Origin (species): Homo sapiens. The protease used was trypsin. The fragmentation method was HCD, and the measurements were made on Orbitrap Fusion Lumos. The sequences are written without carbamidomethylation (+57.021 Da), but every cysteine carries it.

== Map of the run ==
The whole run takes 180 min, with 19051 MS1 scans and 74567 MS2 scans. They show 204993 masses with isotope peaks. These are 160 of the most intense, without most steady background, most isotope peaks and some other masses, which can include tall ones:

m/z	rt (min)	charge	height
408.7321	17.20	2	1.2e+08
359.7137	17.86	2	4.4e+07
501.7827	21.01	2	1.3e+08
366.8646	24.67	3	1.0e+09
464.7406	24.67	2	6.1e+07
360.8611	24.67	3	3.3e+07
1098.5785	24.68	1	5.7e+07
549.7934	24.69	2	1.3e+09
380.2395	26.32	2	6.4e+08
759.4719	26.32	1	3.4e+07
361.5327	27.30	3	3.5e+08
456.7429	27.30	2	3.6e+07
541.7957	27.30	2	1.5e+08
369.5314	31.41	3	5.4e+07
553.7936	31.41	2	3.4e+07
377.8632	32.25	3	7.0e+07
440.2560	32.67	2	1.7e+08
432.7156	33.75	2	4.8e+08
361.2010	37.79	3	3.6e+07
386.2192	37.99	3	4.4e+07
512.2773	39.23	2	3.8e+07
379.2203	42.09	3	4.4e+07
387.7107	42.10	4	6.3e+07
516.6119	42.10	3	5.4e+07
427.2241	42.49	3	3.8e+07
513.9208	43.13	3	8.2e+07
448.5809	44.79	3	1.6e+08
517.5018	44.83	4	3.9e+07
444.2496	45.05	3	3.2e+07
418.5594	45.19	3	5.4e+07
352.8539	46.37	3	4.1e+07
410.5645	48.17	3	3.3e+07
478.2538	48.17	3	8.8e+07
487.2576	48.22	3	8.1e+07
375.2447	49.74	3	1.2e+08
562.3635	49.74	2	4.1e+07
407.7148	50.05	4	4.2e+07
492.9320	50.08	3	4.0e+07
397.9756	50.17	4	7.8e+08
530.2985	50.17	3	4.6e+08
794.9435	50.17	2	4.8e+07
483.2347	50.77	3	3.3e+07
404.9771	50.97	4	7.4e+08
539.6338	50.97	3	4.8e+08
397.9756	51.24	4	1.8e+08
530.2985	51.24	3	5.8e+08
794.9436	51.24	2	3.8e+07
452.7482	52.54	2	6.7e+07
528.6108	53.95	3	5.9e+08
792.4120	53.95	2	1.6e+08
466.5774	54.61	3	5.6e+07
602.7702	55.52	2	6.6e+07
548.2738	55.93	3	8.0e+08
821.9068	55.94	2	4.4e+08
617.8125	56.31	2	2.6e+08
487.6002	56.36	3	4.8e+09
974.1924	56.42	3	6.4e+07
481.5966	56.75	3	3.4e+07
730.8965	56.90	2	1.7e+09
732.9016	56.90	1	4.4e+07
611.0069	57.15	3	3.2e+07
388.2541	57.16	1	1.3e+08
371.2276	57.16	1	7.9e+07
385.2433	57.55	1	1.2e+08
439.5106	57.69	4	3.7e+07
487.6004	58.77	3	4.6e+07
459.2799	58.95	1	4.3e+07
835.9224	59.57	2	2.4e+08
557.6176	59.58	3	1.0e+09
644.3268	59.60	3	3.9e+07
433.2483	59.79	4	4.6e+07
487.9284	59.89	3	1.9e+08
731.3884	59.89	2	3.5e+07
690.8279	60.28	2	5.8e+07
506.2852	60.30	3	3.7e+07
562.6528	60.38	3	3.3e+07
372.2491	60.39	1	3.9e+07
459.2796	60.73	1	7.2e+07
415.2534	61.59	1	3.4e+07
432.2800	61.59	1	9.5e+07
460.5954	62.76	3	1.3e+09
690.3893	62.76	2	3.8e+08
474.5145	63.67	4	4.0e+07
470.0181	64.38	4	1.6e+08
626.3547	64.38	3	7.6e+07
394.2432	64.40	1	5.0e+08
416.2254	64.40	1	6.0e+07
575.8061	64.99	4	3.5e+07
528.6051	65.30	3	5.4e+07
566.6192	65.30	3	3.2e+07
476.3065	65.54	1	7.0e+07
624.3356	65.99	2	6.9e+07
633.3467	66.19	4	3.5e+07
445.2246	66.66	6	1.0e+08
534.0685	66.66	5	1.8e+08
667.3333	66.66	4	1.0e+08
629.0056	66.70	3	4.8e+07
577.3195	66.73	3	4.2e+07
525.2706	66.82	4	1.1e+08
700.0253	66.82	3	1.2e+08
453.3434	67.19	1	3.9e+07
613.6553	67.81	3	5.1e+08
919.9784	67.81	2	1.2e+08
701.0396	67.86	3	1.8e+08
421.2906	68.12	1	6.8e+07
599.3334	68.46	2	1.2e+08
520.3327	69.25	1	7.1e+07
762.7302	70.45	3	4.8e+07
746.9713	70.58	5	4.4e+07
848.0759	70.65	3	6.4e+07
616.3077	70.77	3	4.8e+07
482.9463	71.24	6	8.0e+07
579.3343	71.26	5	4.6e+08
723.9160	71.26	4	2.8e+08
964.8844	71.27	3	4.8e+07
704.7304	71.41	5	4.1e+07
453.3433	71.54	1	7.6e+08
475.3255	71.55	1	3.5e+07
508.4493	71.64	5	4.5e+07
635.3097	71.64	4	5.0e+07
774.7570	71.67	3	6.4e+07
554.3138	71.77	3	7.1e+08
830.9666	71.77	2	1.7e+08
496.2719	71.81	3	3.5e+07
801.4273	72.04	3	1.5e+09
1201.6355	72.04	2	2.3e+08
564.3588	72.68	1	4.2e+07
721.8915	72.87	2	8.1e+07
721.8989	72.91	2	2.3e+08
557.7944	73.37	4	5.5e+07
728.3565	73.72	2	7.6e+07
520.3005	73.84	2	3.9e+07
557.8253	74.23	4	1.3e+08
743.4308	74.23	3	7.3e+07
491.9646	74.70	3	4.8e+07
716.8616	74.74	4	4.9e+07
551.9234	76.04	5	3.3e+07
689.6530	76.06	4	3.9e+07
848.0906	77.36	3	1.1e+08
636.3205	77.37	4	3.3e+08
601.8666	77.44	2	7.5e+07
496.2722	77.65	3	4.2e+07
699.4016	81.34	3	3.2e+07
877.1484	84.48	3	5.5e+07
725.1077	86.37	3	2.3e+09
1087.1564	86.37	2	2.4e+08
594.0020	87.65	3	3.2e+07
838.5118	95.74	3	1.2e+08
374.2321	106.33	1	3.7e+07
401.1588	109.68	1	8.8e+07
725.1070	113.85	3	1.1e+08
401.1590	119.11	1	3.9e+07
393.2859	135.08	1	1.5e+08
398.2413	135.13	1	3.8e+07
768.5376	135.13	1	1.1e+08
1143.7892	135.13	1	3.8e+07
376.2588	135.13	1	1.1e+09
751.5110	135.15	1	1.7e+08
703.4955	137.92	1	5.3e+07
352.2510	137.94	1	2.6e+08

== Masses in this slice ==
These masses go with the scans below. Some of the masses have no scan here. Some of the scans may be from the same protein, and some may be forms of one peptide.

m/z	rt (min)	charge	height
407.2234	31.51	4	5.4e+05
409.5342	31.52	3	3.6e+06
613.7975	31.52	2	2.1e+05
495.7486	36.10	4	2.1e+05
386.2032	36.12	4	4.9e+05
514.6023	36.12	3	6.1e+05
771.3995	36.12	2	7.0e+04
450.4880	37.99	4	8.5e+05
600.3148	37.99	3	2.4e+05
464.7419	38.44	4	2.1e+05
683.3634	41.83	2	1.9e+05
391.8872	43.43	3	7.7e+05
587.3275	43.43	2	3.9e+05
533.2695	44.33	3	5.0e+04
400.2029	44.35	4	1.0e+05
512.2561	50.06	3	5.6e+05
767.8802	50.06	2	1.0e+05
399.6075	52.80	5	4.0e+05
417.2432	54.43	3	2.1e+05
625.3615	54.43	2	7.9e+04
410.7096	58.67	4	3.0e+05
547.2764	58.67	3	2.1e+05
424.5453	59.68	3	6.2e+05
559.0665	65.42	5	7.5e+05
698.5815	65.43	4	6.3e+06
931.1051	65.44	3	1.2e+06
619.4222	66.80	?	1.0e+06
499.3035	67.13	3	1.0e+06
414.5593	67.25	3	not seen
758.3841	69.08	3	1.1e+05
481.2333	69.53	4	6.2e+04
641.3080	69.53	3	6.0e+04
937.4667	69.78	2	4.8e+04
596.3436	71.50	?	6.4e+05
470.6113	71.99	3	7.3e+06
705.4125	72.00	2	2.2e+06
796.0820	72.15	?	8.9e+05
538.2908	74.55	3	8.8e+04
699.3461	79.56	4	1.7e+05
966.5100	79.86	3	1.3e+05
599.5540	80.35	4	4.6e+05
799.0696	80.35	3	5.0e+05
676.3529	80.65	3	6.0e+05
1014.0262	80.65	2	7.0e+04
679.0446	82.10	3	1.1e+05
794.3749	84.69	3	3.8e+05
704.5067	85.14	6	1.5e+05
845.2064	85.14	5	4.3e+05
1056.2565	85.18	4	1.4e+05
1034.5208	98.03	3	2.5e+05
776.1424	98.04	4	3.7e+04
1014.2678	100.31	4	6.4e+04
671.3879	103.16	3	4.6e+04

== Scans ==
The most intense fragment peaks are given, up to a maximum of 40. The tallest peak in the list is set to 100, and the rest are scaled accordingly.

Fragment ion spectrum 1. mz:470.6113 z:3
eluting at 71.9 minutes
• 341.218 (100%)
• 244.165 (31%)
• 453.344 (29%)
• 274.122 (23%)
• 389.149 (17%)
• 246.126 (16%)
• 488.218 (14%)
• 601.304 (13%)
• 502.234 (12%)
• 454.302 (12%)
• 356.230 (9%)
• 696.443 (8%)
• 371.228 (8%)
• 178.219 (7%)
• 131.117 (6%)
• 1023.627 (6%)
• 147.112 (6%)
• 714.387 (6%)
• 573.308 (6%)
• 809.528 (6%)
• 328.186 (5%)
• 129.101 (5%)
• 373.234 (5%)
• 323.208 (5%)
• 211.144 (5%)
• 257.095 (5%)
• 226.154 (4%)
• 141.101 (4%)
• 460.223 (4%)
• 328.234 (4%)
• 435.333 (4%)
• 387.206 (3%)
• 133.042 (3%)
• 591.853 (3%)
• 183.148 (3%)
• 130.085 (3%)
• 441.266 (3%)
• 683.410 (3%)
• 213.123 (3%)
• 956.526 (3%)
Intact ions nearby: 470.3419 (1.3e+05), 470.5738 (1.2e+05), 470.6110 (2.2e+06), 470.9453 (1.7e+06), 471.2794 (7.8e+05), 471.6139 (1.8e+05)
Hits:
1) ICLDVLK[+114.0429]LPPK: 99%
Identified fragments:
129.101 y(1)-H2O
130.085 y(1)-NH3
133.042 immonium C(cam)
147.112 y(1)
183.148 internal LP-CO
211.144 internal LP
226.154 y(2)-H2O
244.165 y(2)
246.126 a(2)
274.122 b(2)
323.208 y(3)-H2O
328.186 internal LDV
328.234 internal LK[+114.0429]-CO
341.218 y(3)
356.230 internal LK[+114.0429]
387.206 b(3)
389.149 internal CLD
454.302 y(4)
488.218 internal CLDV
502.234 b(4)
573.308 a(5)
601.304 b(5)
696.443 y(5)
714.387 b(6)
809.528 y(6)
956.526 b(7)
1023.627 y(8)

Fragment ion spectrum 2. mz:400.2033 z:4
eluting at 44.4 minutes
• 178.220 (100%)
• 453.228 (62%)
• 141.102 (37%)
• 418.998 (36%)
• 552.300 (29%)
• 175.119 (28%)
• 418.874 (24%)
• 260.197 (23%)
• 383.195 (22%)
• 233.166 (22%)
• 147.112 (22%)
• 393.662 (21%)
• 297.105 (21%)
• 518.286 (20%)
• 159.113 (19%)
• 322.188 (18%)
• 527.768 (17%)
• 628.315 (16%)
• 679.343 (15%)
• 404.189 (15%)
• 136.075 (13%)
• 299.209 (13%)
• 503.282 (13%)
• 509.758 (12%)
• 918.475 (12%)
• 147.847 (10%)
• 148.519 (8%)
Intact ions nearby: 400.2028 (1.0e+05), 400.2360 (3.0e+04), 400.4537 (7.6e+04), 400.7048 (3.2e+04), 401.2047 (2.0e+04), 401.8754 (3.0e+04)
Hits:
1) TK[+114.0429]AEHLDHVMFR: 95%
Identified fragments:
175.119 y(1)
322.188 y(2)
418.874 y(10)+++
453.228 y(3)
527.768 y(8)++
552.300 y(4)

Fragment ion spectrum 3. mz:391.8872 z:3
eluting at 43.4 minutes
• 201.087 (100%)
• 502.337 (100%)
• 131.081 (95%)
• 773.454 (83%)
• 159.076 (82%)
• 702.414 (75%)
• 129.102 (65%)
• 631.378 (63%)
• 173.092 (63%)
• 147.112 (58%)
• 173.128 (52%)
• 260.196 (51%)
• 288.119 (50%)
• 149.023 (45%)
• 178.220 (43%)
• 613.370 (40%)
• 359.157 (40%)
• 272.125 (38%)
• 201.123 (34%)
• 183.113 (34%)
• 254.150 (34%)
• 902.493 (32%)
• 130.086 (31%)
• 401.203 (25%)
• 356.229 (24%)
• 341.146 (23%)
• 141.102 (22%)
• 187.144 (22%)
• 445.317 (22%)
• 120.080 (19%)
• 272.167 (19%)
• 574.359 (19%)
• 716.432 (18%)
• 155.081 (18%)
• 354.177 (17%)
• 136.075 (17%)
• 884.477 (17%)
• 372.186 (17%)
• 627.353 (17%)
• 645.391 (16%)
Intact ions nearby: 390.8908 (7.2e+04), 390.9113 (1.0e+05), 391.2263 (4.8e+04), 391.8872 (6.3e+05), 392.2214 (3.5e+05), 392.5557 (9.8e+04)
Hits:
1) LSAEAAEK[+114.0429]LK: 99%
Identified fragments:
129.102 y(1)-H2O
130.086 y(1)-NH3
131.081 internal SA-CO
147.112 y(1)
159.076 internal SA
173.092 internal AE-CO
173.128 a(2)
183.113 b(2)-H2O
201.087 internal AE
201.123 b(2)
254.150 b(3)-H2O
260.196 y(2)
272.125 internal AEA
288.119 internal SAE
354.177 internal EK[+114.0429]-H2O
356.229 internal K[+114.0429]L
359.157 internal SAEA
372.186 internal EK[+114.0429]
401.203 b(4)
502.337 y(3)
613.370 y(4)-H2O
631.378 y(4)
702.414 y(5)
773.454 y(6)
884.477 y(7)-H2O
902.493 y(7)

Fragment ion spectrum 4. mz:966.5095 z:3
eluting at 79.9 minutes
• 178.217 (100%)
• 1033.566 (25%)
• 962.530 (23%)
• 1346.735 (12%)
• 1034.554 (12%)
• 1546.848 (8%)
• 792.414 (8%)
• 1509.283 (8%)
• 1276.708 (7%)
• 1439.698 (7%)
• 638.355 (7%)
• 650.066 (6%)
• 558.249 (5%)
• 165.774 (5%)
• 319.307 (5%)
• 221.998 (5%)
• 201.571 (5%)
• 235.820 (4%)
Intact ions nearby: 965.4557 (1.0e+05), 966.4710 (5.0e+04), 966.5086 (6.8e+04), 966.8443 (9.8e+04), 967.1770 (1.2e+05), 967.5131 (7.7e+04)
Hits:
1) VAIHEAMEQQTISIAK[+114.0429]AGITTTLNSR: 60%
2) anything else: 40%
Identified fragments:
638.355 y(11)++
792.414 y(7)
962.530 y(9)
1033.566 y(10)
1346.735 y(12)
1546.848 y(14)

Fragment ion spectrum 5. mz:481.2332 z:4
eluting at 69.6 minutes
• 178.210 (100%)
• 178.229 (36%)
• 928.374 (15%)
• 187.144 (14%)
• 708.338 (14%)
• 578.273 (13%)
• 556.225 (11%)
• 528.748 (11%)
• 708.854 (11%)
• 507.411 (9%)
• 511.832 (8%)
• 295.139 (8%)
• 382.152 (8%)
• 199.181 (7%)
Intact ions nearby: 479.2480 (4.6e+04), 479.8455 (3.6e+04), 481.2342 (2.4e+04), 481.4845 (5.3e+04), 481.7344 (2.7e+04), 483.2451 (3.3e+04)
Hits:
1) FDMIFIVKDEHNEER: 90%
Identified fragments:
528.748 y(8)++
578.273 y(9)++
708.338 y(11)++
928.374 y(7)

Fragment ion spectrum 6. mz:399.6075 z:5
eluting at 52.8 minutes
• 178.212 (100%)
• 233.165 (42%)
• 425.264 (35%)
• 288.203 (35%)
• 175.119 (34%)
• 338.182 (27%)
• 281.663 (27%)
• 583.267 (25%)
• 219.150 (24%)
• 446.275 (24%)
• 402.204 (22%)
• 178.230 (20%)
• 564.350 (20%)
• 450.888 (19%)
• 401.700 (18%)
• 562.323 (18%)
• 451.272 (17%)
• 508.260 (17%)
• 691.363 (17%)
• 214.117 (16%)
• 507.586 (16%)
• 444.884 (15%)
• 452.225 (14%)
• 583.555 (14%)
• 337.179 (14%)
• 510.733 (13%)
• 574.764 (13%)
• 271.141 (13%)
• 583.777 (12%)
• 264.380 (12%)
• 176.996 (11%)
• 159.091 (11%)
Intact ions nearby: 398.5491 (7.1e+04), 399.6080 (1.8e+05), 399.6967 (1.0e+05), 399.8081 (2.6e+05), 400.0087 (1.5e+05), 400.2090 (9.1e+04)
Hits:
1) IFVGGIK[+114.0429]EDTEEHHLR: 45%
2) LFVGGIK[+114.0429]EDTEEHHLR: 45%
I/L variants: identical fragment masses.
Identified fragments under the best match:
175.119 y(1)
214.117 internal VGG
233.165 a(2)
281.663 y(4)++
288.203 y(2)
337.179 y(5)-H2O++
401.700 y(6)-H2O++
425.264 y(3)
452.225 y(7)-H2O++
507.586 y(11)+++
562.323 y(4)
583.267 y(9)++
691.363 y(5)

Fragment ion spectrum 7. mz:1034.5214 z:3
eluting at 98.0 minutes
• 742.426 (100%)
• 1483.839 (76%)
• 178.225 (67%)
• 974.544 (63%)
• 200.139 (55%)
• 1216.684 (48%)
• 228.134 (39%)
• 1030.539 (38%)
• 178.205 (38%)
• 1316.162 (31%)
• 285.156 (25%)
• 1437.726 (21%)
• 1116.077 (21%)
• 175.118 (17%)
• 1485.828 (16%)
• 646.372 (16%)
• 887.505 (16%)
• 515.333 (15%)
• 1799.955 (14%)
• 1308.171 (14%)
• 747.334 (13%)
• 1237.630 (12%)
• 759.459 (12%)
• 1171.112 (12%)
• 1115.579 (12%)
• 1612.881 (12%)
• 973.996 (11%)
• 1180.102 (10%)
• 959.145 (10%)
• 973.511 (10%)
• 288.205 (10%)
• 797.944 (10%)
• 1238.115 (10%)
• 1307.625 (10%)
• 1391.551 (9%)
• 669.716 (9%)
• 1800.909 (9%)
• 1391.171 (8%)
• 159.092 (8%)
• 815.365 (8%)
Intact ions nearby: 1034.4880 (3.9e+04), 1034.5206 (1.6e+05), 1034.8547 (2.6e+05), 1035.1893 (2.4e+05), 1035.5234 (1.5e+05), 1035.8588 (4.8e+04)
Hits:
1) NIGWGTDQGIGGFGEEPGIK[+114.0429]SQLMNLIR: 99%
Identified fragments:
159.092 immonium W
175.118 y(1)
200.139 a(2)
228.134 b(2)
285.156 b(3)
288.205 y(2)
515.333 y(4)
646.372 y(5)
742.426 y(12)++
759.459 y(6)
797.944 y(13)-H2O++
887.505 y(7)
973.511 y(16)++
974.544 y(8)
1030.539 y(18)++
1115.579 y(20)++
1116.077 y(20)++ 13C
1171.112 y(21)-NH3++
1216.684 y(9)
1316.162 y(24)++
1437.726 y(26)++
1483.839 y(12)
1612.881 y(13)

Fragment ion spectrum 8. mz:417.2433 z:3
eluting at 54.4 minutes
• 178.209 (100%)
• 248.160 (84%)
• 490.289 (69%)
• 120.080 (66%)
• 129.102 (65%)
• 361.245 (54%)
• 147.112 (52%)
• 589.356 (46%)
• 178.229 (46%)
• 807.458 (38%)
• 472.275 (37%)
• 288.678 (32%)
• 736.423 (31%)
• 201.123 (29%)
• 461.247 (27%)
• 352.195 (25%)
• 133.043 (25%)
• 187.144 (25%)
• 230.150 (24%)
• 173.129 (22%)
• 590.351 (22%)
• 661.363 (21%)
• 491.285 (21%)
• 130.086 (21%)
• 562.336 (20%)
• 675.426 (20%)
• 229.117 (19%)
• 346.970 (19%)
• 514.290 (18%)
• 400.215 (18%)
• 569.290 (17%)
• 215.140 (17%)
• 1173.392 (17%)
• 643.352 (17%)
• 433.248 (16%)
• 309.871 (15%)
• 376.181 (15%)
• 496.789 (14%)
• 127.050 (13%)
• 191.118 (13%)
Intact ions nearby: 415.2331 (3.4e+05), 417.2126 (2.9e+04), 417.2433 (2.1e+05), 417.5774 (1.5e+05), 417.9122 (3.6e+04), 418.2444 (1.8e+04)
Hits:
1) LSK[+114.0429]AFVELTK: 99%
Identified fragments:
120.080 immonium F
129.102 y(1)-H2O
130.086 y(1)-NH3
147.112 y(1)
173.129 a(2)
187.144 internal LT-CO
201.123 b(2)
215.140 internal LT
229.117 internal VE
230.150 y(2)-H2O
248.160 y(2)
361.245 y(3)
461.247 internal K[+114.0429]AF
472.275 y(4)-H2O
490.289 y(4)
514.290 b(4)
589.356 y(5)
643.352 b(5)-H2O
661.363 b(5)
736.423 y(6)
807.458 y(7)

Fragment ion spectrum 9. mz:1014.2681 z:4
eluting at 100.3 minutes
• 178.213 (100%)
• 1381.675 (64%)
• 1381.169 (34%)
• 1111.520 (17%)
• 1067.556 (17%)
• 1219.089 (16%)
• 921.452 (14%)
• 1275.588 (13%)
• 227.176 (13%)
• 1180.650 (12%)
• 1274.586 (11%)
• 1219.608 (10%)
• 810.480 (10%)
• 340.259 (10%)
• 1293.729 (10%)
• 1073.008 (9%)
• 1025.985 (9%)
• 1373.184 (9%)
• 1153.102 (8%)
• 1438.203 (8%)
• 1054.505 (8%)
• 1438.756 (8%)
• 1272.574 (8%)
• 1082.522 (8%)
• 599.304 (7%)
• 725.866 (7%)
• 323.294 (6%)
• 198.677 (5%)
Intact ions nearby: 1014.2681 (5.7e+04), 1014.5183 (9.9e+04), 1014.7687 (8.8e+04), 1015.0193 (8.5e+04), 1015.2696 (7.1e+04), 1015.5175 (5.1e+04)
Hits:
1) ILLLQNDPCLLPEVCLLYNKGEALYGYCNLK[+114.0429]DK: 90%
Identified fragments:
227.176 b(2)
340.259 b(3)
810.480 b(7)
1054.505 y(7)
1067.556 b(9)
1073.008 y(17)-H2O++
1111.520 y(8)
1180.650 b(10)
1274.586 y(9)
1275.588 y(9) 13C
1293.729 b(11)
1381.169 y(22)++
1381.675 y(22)++ 13C

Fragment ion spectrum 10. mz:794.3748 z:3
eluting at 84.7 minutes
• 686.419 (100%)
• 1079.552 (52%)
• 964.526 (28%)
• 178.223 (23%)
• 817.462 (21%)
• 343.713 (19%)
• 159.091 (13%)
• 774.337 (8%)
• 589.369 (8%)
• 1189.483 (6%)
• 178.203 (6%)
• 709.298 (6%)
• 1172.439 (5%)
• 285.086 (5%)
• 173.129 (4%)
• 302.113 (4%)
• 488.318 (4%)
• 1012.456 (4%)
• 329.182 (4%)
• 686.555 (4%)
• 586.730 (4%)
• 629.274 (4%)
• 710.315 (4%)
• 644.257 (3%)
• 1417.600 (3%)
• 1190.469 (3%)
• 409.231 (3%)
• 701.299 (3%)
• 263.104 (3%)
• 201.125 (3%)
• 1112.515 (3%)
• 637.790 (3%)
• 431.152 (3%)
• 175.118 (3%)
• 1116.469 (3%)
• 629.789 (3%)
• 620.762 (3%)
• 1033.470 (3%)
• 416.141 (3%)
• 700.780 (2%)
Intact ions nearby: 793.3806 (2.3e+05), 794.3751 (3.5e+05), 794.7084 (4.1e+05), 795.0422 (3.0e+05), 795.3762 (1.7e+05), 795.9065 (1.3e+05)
Hits:
1) WDETK[+114.0429]GEDNIDFMPTILSR: 99%
Identified fragments:
159.091 immonium W
173.129 internal LS-CO
175.118 y(1)
201.125 internal LS
263.104 internal DF
302.113 b(2)
343.713 y(6)++
409.231 y(7)++
416.141 internal GEDN
431.152 b(3)
488.318 y(4)
586.730 b(9)-NH3++
589.369 y(5)
686.419 y(6)
700.780 b(11)-NH3++
709.298 b(11)++
774.337 b(5)
817.462 y(7)
964.526 y(8)
1079.552 y(9)
1172.439 b(9)-NH3
1189.483 b(9)
1417.600 b(11)

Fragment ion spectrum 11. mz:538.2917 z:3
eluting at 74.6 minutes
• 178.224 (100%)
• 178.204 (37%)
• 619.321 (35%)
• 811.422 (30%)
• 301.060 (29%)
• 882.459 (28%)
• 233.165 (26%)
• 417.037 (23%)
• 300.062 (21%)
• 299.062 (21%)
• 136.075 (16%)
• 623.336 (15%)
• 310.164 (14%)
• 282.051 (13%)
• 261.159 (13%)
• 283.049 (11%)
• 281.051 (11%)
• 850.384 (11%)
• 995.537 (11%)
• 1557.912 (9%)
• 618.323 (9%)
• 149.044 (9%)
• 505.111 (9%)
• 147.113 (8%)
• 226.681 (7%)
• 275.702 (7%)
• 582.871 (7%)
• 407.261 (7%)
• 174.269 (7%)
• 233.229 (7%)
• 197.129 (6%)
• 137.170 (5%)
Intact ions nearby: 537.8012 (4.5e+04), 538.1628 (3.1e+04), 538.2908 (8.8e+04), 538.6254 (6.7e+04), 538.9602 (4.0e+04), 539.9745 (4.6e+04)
Hits:
1) LFDK[+114.0429]IASTSEFLK: 99%
Identified fragments:
147.113 y(1)
233.165 a(2)
261.159 b(2)
407.261 y(3)
618.323 b(4)
623.336 y(5)
811.422 y(7)
882.459 y(8)
995.537 y(9)

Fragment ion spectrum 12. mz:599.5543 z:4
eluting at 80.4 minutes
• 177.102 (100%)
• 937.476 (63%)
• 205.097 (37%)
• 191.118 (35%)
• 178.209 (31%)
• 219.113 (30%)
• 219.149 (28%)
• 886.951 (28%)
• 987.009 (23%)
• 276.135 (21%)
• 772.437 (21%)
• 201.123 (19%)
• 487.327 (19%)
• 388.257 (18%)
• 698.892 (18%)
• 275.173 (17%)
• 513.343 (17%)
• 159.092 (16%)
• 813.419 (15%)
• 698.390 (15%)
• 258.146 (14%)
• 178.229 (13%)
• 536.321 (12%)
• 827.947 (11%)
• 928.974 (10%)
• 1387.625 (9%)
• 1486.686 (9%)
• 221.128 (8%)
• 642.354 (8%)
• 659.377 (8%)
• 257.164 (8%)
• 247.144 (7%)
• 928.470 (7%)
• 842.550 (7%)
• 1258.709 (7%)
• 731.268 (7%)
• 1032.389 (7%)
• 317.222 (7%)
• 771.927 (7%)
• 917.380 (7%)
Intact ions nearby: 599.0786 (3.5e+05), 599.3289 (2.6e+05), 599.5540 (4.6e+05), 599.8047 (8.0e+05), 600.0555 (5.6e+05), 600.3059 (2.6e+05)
Hits:
1) GFAFVTFDDHDSVDK[+114.0429]IVIQK: 99%
Identified fragments:
177.102 a(2)
191.118 internal FA-CO
201.123 internal VT
205.097 b(2)
219.113 internal FA
219.149 internal FV-CO
247.144 internal FV
257.164 y(2)-H2O
258.146 y(2)-NH3
275.173 y(2)
276.135 b(3)
388.257 y(3)
487.327 y(4)
698.390 y(11)++
698.892 y(11)++ 13C
813.419 y(13)++
842.550 y(6)
886.951 y(14)++
928.470 y(15)-H2O++
928.974 y(15)-H2O++ 13C
937.476 y(15)++
987.009 y(16)++
1258.709 y(10)

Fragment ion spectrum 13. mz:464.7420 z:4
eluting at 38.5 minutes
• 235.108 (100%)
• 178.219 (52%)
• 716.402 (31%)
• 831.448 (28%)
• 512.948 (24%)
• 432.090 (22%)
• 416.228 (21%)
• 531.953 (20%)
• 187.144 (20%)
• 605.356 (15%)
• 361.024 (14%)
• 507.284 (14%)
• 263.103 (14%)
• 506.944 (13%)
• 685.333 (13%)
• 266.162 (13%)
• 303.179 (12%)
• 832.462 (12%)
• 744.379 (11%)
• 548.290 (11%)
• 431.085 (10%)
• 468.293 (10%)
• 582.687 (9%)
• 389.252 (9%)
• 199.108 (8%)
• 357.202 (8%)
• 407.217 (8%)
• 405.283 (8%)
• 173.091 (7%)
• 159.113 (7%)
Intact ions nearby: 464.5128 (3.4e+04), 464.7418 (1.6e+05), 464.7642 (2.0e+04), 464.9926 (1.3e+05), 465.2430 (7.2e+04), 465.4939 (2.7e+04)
Hits:
1) DFTKQK[+114.0429]YPEHAIHK: 45%
2) DFTK[+114.0429]QKYPEHAIHK: 40%
Localization is not certain.
Identified fragments under the best match:
235.108 a(2)
263.103 b(2)
266.162 y(2)-H2O
303.179 y(5)++
416.228 y(7)++
468.293 y(4)
531.953 y(12)+++
605.356 y(5)
831.448 y(7)

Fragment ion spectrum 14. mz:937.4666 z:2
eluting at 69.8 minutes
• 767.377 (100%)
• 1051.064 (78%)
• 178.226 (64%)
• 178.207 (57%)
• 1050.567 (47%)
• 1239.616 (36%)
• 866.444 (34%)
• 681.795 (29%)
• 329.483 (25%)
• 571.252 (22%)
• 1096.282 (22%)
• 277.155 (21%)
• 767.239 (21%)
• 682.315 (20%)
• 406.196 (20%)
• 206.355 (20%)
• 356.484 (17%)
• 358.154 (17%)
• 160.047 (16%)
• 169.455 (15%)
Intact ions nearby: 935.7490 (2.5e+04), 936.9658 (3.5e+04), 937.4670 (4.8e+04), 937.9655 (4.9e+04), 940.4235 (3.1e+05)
Hits:
1) YLEEVMK[+114.0429]VPVYCTK as its M+1 isotope: 90%
Identified fragments:
277.155 b(2)
406.196 b(3)
571.252 y(4)
767.377 y(6)
866.444 y(7)
1239.616 y(9)

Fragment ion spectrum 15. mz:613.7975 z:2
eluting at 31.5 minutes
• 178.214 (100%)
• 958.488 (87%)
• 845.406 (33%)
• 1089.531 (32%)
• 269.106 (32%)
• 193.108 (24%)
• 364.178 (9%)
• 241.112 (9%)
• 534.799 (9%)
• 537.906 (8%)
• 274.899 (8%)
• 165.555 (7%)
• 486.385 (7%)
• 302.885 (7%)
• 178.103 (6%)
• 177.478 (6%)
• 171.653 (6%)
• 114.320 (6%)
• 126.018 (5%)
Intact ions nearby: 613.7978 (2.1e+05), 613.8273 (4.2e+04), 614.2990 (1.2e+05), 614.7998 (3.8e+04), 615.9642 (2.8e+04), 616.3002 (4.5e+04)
Hits:
1) HMLGK[+114.0429]CPNR: 90%
Identified fragments:
241.112 a(2)
269.106 b(2)
364.178 b(3)-H2O
845.406 y(6)
958.488 y(7)
1089.531 y(8)

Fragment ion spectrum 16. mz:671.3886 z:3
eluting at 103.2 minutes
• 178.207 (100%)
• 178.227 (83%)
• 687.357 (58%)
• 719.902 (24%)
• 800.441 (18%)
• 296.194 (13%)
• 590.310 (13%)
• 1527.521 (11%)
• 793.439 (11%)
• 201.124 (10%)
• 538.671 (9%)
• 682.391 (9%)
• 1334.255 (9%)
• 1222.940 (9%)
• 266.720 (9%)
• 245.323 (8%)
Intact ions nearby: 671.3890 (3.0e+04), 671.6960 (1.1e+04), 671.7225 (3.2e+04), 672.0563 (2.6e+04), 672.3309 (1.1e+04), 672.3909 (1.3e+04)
Hits:
1) LSIIFPLWK[+114.0429]LPGFPNR: 90%
Identified fragments:
201.124 b(2)
296.194 b(3)-H2O
590.310 y(5)
687.357 y(6)
719.902 y(11)++
793.439 y(12)++
800.441 y(7)

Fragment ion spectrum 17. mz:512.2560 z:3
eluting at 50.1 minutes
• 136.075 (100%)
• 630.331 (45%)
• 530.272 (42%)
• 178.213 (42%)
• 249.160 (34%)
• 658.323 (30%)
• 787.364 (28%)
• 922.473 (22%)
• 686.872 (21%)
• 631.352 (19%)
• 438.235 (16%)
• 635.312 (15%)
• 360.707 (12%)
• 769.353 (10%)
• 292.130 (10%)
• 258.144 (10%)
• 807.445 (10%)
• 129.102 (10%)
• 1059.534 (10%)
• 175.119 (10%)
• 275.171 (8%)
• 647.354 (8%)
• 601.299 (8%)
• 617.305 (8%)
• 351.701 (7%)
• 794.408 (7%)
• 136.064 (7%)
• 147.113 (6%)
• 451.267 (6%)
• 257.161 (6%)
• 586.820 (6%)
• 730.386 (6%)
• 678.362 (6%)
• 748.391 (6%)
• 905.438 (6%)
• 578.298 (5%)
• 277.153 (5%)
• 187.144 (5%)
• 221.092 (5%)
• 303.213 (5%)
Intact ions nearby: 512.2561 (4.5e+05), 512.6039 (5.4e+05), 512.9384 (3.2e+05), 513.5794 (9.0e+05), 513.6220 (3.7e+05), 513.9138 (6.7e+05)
Hits:
1) YGK[+114.0429]ATIEGYYQK: 99%
Identified fragments:
129.102 y(1)-H2O
136.075 immonium Y
147.113 y(1)
221.092 b(2)
257.161 y(2)-H2O
258.144 y(2)-NH3
275.171 y(2)
292.130 internal YQ
438.235 y(3)
601.299 y(4)
617.305 b(5)-H2O
635.312 b(5)
658.323 y(5)
730.386 b(6)-H2O
748.391 b(6)
769.353 y(6)-H2O
787.364 y(6)

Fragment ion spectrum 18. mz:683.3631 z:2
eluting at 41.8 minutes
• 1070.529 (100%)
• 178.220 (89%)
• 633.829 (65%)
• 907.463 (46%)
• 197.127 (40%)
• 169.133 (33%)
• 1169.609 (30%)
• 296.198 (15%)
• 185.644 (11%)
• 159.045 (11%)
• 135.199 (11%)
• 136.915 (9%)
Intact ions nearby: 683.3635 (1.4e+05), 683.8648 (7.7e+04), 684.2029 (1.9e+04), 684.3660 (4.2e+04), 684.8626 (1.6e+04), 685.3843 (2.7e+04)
Hits:
1) VPVYCTK[+114.0429]TGVK: 75%
2) VPVYCTKTGVK[+114.0429]: 10%
Localization is not certain.
Identified fragments under the best match:
169.133 a(2)
197.127 b(2)
296.198 b(3)
633.829 y(10)++
907.463 y(7)
1070.529 y(8)
1169.609 y(9)

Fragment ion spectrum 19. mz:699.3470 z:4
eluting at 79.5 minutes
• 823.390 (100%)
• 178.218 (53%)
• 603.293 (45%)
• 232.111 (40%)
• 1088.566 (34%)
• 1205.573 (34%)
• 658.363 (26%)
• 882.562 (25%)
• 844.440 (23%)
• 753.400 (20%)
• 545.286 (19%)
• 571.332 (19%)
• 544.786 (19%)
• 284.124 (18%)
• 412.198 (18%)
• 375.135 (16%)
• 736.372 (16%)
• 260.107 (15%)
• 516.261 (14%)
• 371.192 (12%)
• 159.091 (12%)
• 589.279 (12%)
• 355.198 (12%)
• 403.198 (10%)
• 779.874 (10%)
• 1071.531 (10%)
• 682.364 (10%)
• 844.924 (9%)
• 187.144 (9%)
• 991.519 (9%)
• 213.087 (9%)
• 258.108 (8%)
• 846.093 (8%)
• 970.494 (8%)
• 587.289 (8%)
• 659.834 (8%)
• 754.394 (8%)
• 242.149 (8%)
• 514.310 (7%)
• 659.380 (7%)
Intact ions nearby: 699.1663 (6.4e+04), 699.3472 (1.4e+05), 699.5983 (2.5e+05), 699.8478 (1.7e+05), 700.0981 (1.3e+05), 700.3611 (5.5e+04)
Hits:
1) CVDFQTLK[+114.0429]LQELPDAVPHGEMPR: 90%
Identified fragments:
213.087 internal PD
232.111 a(2)
242.149 internal LQ
258.108 internal QE
260.107 b(2)
284.124 internal PDA
371.192 internal LQE
375.135 b(3)
403.198 y(7)-H2O++
412.198 y(7)++
589.279 y(5)
603.293 y(11)++
659.834 y(12)++
779.874 y(14)-NH3++
823.390 y(7)
844.924 y(15)++
1205.573 y(11)

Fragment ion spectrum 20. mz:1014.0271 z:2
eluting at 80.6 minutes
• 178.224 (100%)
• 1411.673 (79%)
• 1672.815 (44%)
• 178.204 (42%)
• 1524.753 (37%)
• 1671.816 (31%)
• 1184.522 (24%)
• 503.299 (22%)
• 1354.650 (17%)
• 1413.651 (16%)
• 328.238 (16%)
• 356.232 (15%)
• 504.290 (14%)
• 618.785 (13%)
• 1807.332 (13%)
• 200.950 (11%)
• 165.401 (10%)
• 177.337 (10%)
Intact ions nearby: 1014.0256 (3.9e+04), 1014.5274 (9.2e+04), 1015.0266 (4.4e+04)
Hits:
1) K[+114.0429]LFIGGLSFETTDESLR: 90%
Identified fragments:
328.238 a(2)
356.232 b(2)
503.299 b(3)
1354.650 y(12)
1411.673 y(13)
1524.753 y(14)
1671.816 y(15)
1672.815 y(15) 13C

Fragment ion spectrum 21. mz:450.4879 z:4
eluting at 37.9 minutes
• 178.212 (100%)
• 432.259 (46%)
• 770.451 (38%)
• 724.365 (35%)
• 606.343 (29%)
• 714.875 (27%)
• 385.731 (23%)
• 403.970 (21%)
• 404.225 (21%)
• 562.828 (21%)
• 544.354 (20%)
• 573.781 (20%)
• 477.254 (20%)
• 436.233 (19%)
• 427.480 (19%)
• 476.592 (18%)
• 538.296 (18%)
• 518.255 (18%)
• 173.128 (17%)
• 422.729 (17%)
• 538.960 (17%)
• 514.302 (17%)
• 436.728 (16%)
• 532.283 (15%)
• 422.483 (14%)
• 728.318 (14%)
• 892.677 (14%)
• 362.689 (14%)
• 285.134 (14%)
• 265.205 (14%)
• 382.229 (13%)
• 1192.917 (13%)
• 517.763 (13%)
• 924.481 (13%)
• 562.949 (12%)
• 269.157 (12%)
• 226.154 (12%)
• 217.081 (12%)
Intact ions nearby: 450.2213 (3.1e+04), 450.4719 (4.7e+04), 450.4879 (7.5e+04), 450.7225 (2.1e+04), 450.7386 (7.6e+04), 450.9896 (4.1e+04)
Hits:
1) [+42.0106]-SK[+114.0429]SESPKEPEQLRK: 90%
Identified fragments:
385.731 y(6)++
476.592 y(12)+++
514.302 y(8)++
544.354 y(4)
562.828 y(9)++
606.343 y(10)++
770.451 y(6)

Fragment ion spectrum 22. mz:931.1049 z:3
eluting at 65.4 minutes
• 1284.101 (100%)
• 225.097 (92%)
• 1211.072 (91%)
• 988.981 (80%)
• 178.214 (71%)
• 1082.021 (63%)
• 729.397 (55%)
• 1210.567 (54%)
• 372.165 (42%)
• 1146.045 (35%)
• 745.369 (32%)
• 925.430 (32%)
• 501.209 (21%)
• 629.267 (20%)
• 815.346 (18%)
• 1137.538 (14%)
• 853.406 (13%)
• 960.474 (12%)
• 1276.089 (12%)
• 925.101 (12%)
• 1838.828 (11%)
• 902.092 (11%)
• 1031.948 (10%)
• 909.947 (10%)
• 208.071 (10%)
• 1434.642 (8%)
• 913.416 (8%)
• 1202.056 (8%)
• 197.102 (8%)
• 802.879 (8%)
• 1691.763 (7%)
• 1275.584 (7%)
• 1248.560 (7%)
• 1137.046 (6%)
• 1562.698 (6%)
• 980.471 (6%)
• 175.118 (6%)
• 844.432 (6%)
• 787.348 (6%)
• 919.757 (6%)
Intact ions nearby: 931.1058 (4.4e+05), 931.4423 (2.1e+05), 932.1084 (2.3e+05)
Hits:
1) SHFEQWGTLTDCVVMRDPNTK[+114.0429]R: 99%
Identified fragments:
175.118 y(1)
197.102 a(2)
225.097 b(2)
372.165 b(3)
501.209 b(4)
629.267 b(5)
729.397 y(5)
745.369 y(11)++
787.348 a(6)
802.879 y(12)++
815.346 b(6)
844.432 y(6)
853.406 y(13)++
902.092 y(21)+++
909.947 y(14)++
925.101 precursor-H2O+++
925.430 precursor-NH3+++
960.474 y(15)++
980.471 y(16)-NH3++
988.981 y(16)++
1031.948 b(17)++
1082.021 y(17)++
1137.046 y(18)-H2O++
1137.538 y(18)-NH3++
1146.045 y(18)++
1202.056 y(19)-NH3++
1210.567 y(19)++
1211.072 y(19)++ 13C
1275.584 y(20)-NH3++
1276.089 y(20)-NH3++ 13C
1284.101 y(20)++

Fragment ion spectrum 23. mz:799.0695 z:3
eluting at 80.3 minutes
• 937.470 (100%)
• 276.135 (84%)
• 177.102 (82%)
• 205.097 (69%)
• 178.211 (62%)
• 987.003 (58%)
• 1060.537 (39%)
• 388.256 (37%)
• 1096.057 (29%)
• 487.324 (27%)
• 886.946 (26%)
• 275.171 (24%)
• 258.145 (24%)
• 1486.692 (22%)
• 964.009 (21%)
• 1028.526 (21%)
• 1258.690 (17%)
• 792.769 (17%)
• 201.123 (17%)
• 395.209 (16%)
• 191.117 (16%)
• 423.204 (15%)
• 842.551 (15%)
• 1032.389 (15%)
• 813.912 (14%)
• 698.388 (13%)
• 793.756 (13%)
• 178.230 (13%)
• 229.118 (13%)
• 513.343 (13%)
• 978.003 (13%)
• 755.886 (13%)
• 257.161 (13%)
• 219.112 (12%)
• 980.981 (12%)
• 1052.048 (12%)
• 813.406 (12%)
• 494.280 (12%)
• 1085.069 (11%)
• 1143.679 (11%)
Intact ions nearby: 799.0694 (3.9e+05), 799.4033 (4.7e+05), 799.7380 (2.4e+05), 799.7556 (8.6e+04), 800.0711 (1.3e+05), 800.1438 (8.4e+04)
Same neutral mass as scan 12, at another charge and at about the same time. Recurring here: scan 12's y(4), y(6), y(10), y(11)++, y(13)++, y(14)++, y(15)++ and y(16)++.
Hits:
1) GFAFVTFDDHDSVDK[+114.0429]IVIQK: 99%
Identified fragments:
177.102 a(2)
191.117 internal FA-CO
201.123 internal VT
205.097 b(2)
219.112 internal FA
257.161 y(2)-H2O
258.145 y(2)-NH3
275.171 y(2)
276.135 b(3)
388.256 y(3)
395.209 a(4)
423.204 b(4)
487.324 y(4)
698.388 y(11)++
755.886 y(12)++
813.406 y(13)++
813.912 y(13)++ 13C
842.551 y(6)
886.946 y(14)++
937.470 y(15)++
978.003 y(16)-H2O++
987.003 y(16)++
1060.537 y(17)++
1096.057 y(18)++
1143.679 y(9)
1258.690 y(10)

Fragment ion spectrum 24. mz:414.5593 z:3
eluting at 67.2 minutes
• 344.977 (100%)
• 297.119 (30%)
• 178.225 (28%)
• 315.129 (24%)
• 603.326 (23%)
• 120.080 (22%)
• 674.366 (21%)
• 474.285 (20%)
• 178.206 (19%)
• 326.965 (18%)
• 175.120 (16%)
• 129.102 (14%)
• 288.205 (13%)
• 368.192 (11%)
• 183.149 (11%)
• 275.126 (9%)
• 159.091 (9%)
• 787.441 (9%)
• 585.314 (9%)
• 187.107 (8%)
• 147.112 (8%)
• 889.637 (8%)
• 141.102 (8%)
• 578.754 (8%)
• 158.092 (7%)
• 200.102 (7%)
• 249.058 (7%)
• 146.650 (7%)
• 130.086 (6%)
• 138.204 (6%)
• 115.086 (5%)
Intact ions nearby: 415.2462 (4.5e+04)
Hits:
1) DK[+114.0429]PLAEWLR: 99%
Identified fragments:
158.092 y(1)-NH3
159.091 immonium W
175.120 y(1)
288.205 y(2)
474.285 y(3)
585.314 y(4)-H2O
603.326 y(4)
674.366 y(5)

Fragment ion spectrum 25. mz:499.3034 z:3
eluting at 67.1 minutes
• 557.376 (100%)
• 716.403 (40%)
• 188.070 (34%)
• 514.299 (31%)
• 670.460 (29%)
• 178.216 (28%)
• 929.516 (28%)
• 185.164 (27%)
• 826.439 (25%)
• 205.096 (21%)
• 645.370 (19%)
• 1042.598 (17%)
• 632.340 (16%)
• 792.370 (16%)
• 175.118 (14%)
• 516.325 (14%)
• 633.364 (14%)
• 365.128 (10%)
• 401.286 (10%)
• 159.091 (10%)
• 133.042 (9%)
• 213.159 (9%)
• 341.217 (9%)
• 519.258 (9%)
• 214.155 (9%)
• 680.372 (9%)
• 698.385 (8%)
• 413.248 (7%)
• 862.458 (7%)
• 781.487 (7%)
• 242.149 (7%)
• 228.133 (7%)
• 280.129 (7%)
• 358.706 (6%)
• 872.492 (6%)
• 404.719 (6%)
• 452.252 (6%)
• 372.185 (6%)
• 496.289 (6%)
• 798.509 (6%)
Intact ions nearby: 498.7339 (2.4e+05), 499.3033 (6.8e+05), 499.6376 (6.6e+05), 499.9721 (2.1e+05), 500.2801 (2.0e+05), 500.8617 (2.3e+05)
Hits:
1) LVQLLGGVAEK[+114.0429]VR: 99%
Identified fragments:
175.118 y(1)
185.164 a(2)
213.159 b(2)
228.133 internal LGG
341.217 b(3)
358.706 y(5)++
516.325 y(3)
633.364 y(11)-H2O++
645.370 y(4)
698.385 y(5)-H2O
716.403 y(5)
872.492 y(7)
929.516 y(8)
1042.598 y(9)

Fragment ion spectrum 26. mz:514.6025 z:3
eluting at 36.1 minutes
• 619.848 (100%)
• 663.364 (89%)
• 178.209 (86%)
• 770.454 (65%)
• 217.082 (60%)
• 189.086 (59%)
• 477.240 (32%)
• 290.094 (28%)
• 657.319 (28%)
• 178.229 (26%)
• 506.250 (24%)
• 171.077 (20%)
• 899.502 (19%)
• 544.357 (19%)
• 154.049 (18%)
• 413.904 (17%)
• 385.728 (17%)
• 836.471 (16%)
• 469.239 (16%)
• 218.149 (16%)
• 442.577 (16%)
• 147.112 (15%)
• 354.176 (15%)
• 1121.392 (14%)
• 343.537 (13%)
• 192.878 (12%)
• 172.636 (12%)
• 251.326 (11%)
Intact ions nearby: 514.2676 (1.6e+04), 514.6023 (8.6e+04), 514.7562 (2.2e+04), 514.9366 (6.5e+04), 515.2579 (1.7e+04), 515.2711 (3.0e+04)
Compared with scan 21, this peptide measures about 257.14 Da lighter. Recurring here: that scan's y(4), y(6) and y(6)++.
Hits:
1) SESPK[+114.0429]EPEQLRK: 99%
Identified fragments:
147.112 y(1)
189.086 a(2)
217.082 b(2)
385.728 y(6)++
442.577 y(10)+++
469.239 internal PK[+114.0429]E
544.357 y(4)
619.848 y(9)++
663.364 y(10)++
770.454 y(6)
899.502 y(7)

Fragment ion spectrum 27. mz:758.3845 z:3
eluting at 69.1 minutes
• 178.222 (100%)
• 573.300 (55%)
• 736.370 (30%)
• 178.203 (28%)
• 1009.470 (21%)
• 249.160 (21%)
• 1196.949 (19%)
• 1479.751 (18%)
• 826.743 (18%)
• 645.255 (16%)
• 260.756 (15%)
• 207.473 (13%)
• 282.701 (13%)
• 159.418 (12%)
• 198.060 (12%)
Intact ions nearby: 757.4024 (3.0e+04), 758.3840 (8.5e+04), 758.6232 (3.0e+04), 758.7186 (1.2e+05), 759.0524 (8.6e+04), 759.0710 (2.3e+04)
Hits:
1) LYQAQALYK[+114.0429]ACLYPEATR: 60%
2) anything else: 40%
Identified fragments:
249.160 a(2)
573.300 y(5)
736.370 y(6)
1009.470 y(8)

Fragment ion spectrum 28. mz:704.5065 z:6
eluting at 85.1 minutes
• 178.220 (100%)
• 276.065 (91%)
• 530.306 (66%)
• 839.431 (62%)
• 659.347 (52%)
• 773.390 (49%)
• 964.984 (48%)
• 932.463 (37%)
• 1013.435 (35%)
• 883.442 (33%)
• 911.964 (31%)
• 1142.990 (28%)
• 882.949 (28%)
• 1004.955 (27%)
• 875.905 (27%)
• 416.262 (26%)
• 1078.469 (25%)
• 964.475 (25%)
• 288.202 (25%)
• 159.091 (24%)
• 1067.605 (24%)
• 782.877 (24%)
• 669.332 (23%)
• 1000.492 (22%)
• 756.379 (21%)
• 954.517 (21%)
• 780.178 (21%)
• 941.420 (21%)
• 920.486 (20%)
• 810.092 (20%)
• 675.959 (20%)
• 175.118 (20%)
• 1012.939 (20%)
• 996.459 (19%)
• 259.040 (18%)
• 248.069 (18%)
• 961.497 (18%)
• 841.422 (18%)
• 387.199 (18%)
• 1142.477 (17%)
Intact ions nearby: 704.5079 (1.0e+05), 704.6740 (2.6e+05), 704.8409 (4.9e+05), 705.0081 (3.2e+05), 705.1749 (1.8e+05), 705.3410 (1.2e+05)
Hits:
1) DCWSTCTLSHDIHTPVNMQVLK[+114.0429]SHGLFGLNENQLR: 90%
Identified fragments:
159.091 immonium W
175.118 y(1)
248.069 a(2)
276.065 b(2)
288.202 y(2)
387.199 y(6)++
416.262 y(3)
530.306 y(4)
659.347 y(5)
773.390 y(6)
920.486 y(15)++
1012.939 b(17)++
1013.435 b(17)++ 13C
1078.469 b(18)++
1142.477 b(19)++

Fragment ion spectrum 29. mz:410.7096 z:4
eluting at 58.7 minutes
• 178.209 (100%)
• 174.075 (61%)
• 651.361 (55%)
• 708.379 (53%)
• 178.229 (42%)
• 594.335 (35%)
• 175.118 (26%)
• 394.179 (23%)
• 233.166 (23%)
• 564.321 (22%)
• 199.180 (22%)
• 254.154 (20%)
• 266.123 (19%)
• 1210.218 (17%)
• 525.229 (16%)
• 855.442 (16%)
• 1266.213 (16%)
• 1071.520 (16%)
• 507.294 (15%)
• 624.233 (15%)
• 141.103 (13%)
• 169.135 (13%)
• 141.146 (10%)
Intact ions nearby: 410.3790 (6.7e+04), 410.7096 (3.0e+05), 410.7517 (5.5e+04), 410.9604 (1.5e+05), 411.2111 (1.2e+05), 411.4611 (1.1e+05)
Hits:
1) FLGHAQMFGSFK[+114.0429]R: 90%
Identified fragments:
175.118 y(1)
233.166 a(2)
266.123 internal GHA
394.179 internal GHAQ
564.321 y(3)
651.361 y(4)
708.379 y(5)
855.442 y(6)

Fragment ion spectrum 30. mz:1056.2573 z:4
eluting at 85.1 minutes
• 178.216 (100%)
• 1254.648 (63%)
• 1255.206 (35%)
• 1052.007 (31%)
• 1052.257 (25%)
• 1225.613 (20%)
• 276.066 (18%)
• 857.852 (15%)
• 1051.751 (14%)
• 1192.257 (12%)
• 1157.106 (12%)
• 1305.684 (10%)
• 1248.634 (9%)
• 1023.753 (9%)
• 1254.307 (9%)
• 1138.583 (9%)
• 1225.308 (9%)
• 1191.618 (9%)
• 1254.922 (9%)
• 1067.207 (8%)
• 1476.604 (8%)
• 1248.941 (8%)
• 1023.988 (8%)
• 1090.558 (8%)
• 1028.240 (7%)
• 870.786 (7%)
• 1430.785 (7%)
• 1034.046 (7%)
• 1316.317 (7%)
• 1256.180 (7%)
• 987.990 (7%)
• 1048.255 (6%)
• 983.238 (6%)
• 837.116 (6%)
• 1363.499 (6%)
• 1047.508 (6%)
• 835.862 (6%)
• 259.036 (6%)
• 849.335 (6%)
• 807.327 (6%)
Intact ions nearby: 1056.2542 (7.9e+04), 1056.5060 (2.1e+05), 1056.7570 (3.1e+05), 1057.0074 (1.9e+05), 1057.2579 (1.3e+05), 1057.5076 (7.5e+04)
Hits:
1) DCWSTCTLSHDIHTPVNMQVLK[+114.0429]SHGLFGLNENQLR: 90%
Identified fragments:
276.066 b(2)
807.327 b(13)++
857.852 b(14)++
1034.046 y(17)++
1051.751 precursor-H2O++++
1052.007 precursor-NH3++++
1052.257 precursor-NH3++++ 13C
1090.558 y(9)
1191.618 y(30)+++
1254.307 y(32)+++
1254.648 y(21)++
1316.317 y(33)+++
1363.499 b(11)
1476.604 b(12)

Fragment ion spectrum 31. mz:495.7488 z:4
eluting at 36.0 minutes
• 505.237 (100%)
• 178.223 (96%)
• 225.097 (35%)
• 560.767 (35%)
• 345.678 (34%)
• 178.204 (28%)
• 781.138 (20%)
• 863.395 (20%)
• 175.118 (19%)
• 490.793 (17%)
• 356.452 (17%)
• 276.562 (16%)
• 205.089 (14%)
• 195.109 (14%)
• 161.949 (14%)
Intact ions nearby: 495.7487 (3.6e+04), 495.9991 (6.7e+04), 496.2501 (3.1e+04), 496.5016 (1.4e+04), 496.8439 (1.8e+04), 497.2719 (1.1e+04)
Hits:
1) SHQKPPQGMEIK[+114.0429]SNER: 65%
2) SHQK[+114.0429]PPQGMEIKSNER: 25%
Localization is not certain.
Identified fragments under the best match:
175.118 y(1)
225.097 b(2)
505.237 y(4)
560.767 b(10)++

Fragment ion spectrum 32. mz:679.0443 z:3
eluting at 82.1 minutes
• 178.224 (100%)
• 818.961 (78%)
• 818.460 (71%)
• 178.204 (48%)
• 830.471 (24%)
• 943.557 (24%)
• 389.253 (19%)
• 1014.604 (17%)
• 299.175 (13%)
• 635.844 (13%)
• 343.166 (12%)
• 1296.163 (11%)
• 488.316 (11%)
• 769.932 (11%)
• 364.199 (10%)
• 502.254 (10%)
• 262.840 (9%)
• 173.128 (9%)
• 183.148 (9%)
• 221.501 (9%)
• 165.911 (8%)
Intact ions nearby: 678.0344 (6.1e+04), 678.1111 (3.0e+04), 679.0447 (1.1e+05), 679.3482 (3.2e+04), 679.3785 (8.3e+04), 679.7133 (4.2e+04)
Hits:
1) QAVTPPGLQEAINDLVK[+114.0429]K: 85%
2) anything else: 15%
Identified fragments:
299.175 b(3)
389.253 y(2)
488.316 y(3)
769.932 y(13)++
818.460 y(14)++
818.961 y(14)++ 13C
830.471 y(6)
943.557 y(7)
1014.604 y(8)

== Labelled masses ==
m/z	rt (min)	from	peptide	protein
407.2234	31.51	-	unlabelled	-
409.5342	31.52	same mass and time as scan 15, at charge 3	HMLGK[+114.0429]CPNR	ZC3HAV1L
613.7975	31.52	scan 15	HMLGK[+114.0429]CPNR	ZC3HAV1L
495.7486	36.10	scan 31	SHQKPPQGMEIK[+114.0429]SNER (site uncertain)	PGM3
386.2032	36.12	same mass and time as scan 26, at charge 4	SESPK[+114.0429]EPEQLRK	HNRNPA1 (or a close relative)
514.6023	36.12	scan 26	SESPK[+114.0429]EPEQLRK	HNRNPA1 (or a close relative)
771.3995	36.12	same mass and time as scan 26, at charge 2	SESPK[+114.0429]EPEQLRK	HNRNPA1 (or a close relative)
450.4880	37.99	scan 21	[+42.0106]-SK[+114.0429]SESPKEPEQLRK	HNRNPA1 (or a close relative)
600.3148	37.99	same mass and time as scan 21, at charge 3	[+42.0106]-SK[+114.0429]SESPKEPEQLRK	HNRNPA1 (or a close relative)
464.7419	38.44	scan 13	DFTKQK[+114.0429]YPEHAIHK (site uncertain)	MCM5
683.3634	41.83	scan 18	VPVYCTK[+114.0429]TGVK (site uncertain)	PGM3
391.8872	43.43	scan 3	LSAEAAEK[+114.0429]LK	MCM5
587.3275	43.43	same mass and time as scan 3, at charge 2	LSAEAAEK[+114.0429]LK	MCM5
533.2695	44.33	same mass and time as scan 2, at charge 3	TK[+114.0429]AEHLDHVMFR	PGM3
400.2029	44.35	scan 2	TK[+114.0429]AEHLDHVMFR	PGM3
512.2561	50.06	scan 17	YGK[+114.0429]ATIEGYYQK	PGM3
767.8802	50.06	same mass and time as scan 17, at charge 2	YGK[+114.0429]ATIEGYYQK	PGM3
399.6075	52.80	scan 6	IFVGGIK[+114.0429]EDTEEHHLR (I or L uncertain)	HNRNPA1 (or a close relative)
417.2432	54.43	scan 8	LSK[+114.0429]AFVELTK	PGM3
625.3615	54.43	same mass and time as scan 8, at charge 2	LSK[+114.0429]AFVELTK	PGM3
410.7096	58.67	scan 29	FLGHAQMFGSFK[+114.0429]R	PIK3C2A
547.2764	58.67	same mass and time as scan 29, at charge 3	FLGHAQMFGSFK[+114.0429]R	PIK3C2A
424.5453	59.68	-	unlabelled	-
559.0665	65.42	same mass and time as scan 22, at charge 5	SHFEQWGTLTDCVVMRDPNTK[+114.0429]R	HNRNPA1 (or a close relative)
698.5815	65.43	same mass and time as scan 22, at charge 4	SHFEQWGTLTDCVVMRDPNTK[+114.0429]R	HNRNPA1 (or a close relative)
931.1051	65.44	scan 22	SHFEQWGTLTDCVVMRDPNTK[+114.0429]R	HNRNPA1 (or a close relative)
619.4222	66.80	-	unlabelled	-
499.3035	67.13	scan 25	LVQLLGGVAEK[+114.0429]VR	PIK3C2A
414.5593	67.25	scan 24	DK[+114.0429]PLAEWLR	PIK3C2A
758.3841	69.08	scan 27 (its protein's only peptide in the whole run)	LYQAQALYK[+114.0429]ACLYPEATR (uncertain)	IFT70A, if the peptide is right (rests on one peptide)
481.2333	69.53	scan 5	FDMIFIVKDEHNEER	MCM5
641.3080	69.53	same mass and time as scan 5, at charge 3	FDMIFIVKDEHNEER	MCM5
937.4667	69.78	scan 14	YLEEVMK[+114.0429]VPVYCTK as its M+1 isotope	PGM3
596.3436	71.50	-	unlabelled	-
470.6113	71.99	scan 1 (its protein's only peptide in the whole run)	ICLDVLK[+114.0429]LPPK	UBE2T (rests on one peptide)
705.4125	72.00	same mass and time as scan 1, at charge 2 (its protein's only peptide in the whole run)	ICLDVLK[+114.0429]LPPK	UBE2T (rests on one peptide)
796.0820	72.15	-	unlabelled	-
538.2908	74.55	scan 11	LFDK[+114.0429]IASTSEFLK	PIK3C2A
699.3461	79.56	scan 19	CVDFQTLK[+114.0429]LQELPDAVPHGEMPR	MCM5
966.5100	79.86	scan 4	VAIHEAMEQQTISIAK[+114.0429]AGITTTLNSR (uncertain)	MCM5, if the peptide is right
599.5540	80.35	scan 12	GFAFVTFDDHDSVDK[+114.0429]IVIQK	HNRNPA1 (or a close relative)
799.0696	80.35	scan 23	GFAFVTFDDHDSVDK[+114.0429]IVIQK	HNRNPA1 (or a close relative)
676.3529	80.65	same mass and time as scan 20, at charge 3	K[+114.0429]LFIGGLSFETTDESLR	HNRNPA1 (or a close relative)
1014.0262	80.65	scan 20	K[+114.0429]LFIGGLSFETTDESLR	HNRNPA1 (or a close relative)
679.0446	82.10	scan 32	QAVTPPGLQEAINDLVK[+114.0429]K	PGM3
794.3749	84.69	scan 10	WDETK[+114.0429]GEDNIDFMPTILSR	MCM5
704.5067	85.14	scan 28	DCWSTCTLSHDIHTPVNMQVLK[+114.0429]SHGLFGLNENQLR	ZC3HAV1L
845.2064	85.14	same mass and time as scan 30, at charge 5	DCWSTCTLSHDIHTPVNMQVLK[+114.0429]SHGLFGLNENQLR	ZC3HAV1L
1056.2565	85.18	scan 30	DCWSTCTLSHDIHTPVNMQVLK[+114.0429]SHGLFGLNENQLR	ZC3HAV1L
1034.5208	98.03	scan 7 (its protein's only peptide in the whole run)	NIGWGTDQGIGGFGEEPGIK[+114.0429]SQLMNLIR	IER3IP1 (rests on one peptide)
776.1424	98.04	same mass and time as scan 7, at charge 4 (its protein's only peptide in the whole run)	NIGWGTDQGIGGFGEEPGIK[+114.0429]SQLMNLIR	IER3IP1 (rests on one peptide)
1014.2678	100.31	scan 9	ILLLQNDPCLLPEVCLLYNKGEALYGYCNLK[+114.0429]DK	ZC3HAV1L
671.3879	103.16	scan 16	LSIIFPLWK[+114.0429]LPGFPNR	PIK3C2A

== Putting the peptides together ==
- Scans 2, 8, 14, 17, 18, 31 and 32: 7 peptides of Phosphoacetylglucosamine mutase (PGM3, O95394). These scans cover residues 30-41, 175-196, 256-271, 337-354 and 470-487 of its 542 residues.
- Scans 3, 5, 10, 13 and 19: 5 peptides of DNA replication licensing factor MCM5 (MCM5, P33992). These scans cover residues 221-243, 495-528, 574-583 and 697-710 of its 734 residues. Scan 4 may belong here too.
- Scans 6, 12, 20, 21, 22, 23 and 26: 6 peptides of Heterogeneous nuclear ribonucleoprotein A1 (HNRNPA1, P09651). These scans cover residues 2-53, 107-122 and 147-166 of its 372 residues. Each could also come from a close relative.
- Scans 9, 15, 28 and 30: 3 peptides of Zinc finger CCCH-type antiviral protein 1-like (ZC3HAV1L, Q96H79). These scans cover residues 111-187 of its 300 residues.
- Scans 11, 16, 24, 25 and 29: 5 peptides of Phosphatidylinositol 4-phosphate 3-kinase C2 domain-containing subunit alpha (PIK3C2A, O00443). These scans cover residues 226-238, 1052-1064, 1208-1216, 1272-1284 and 1473-1488 of its 1686 residues.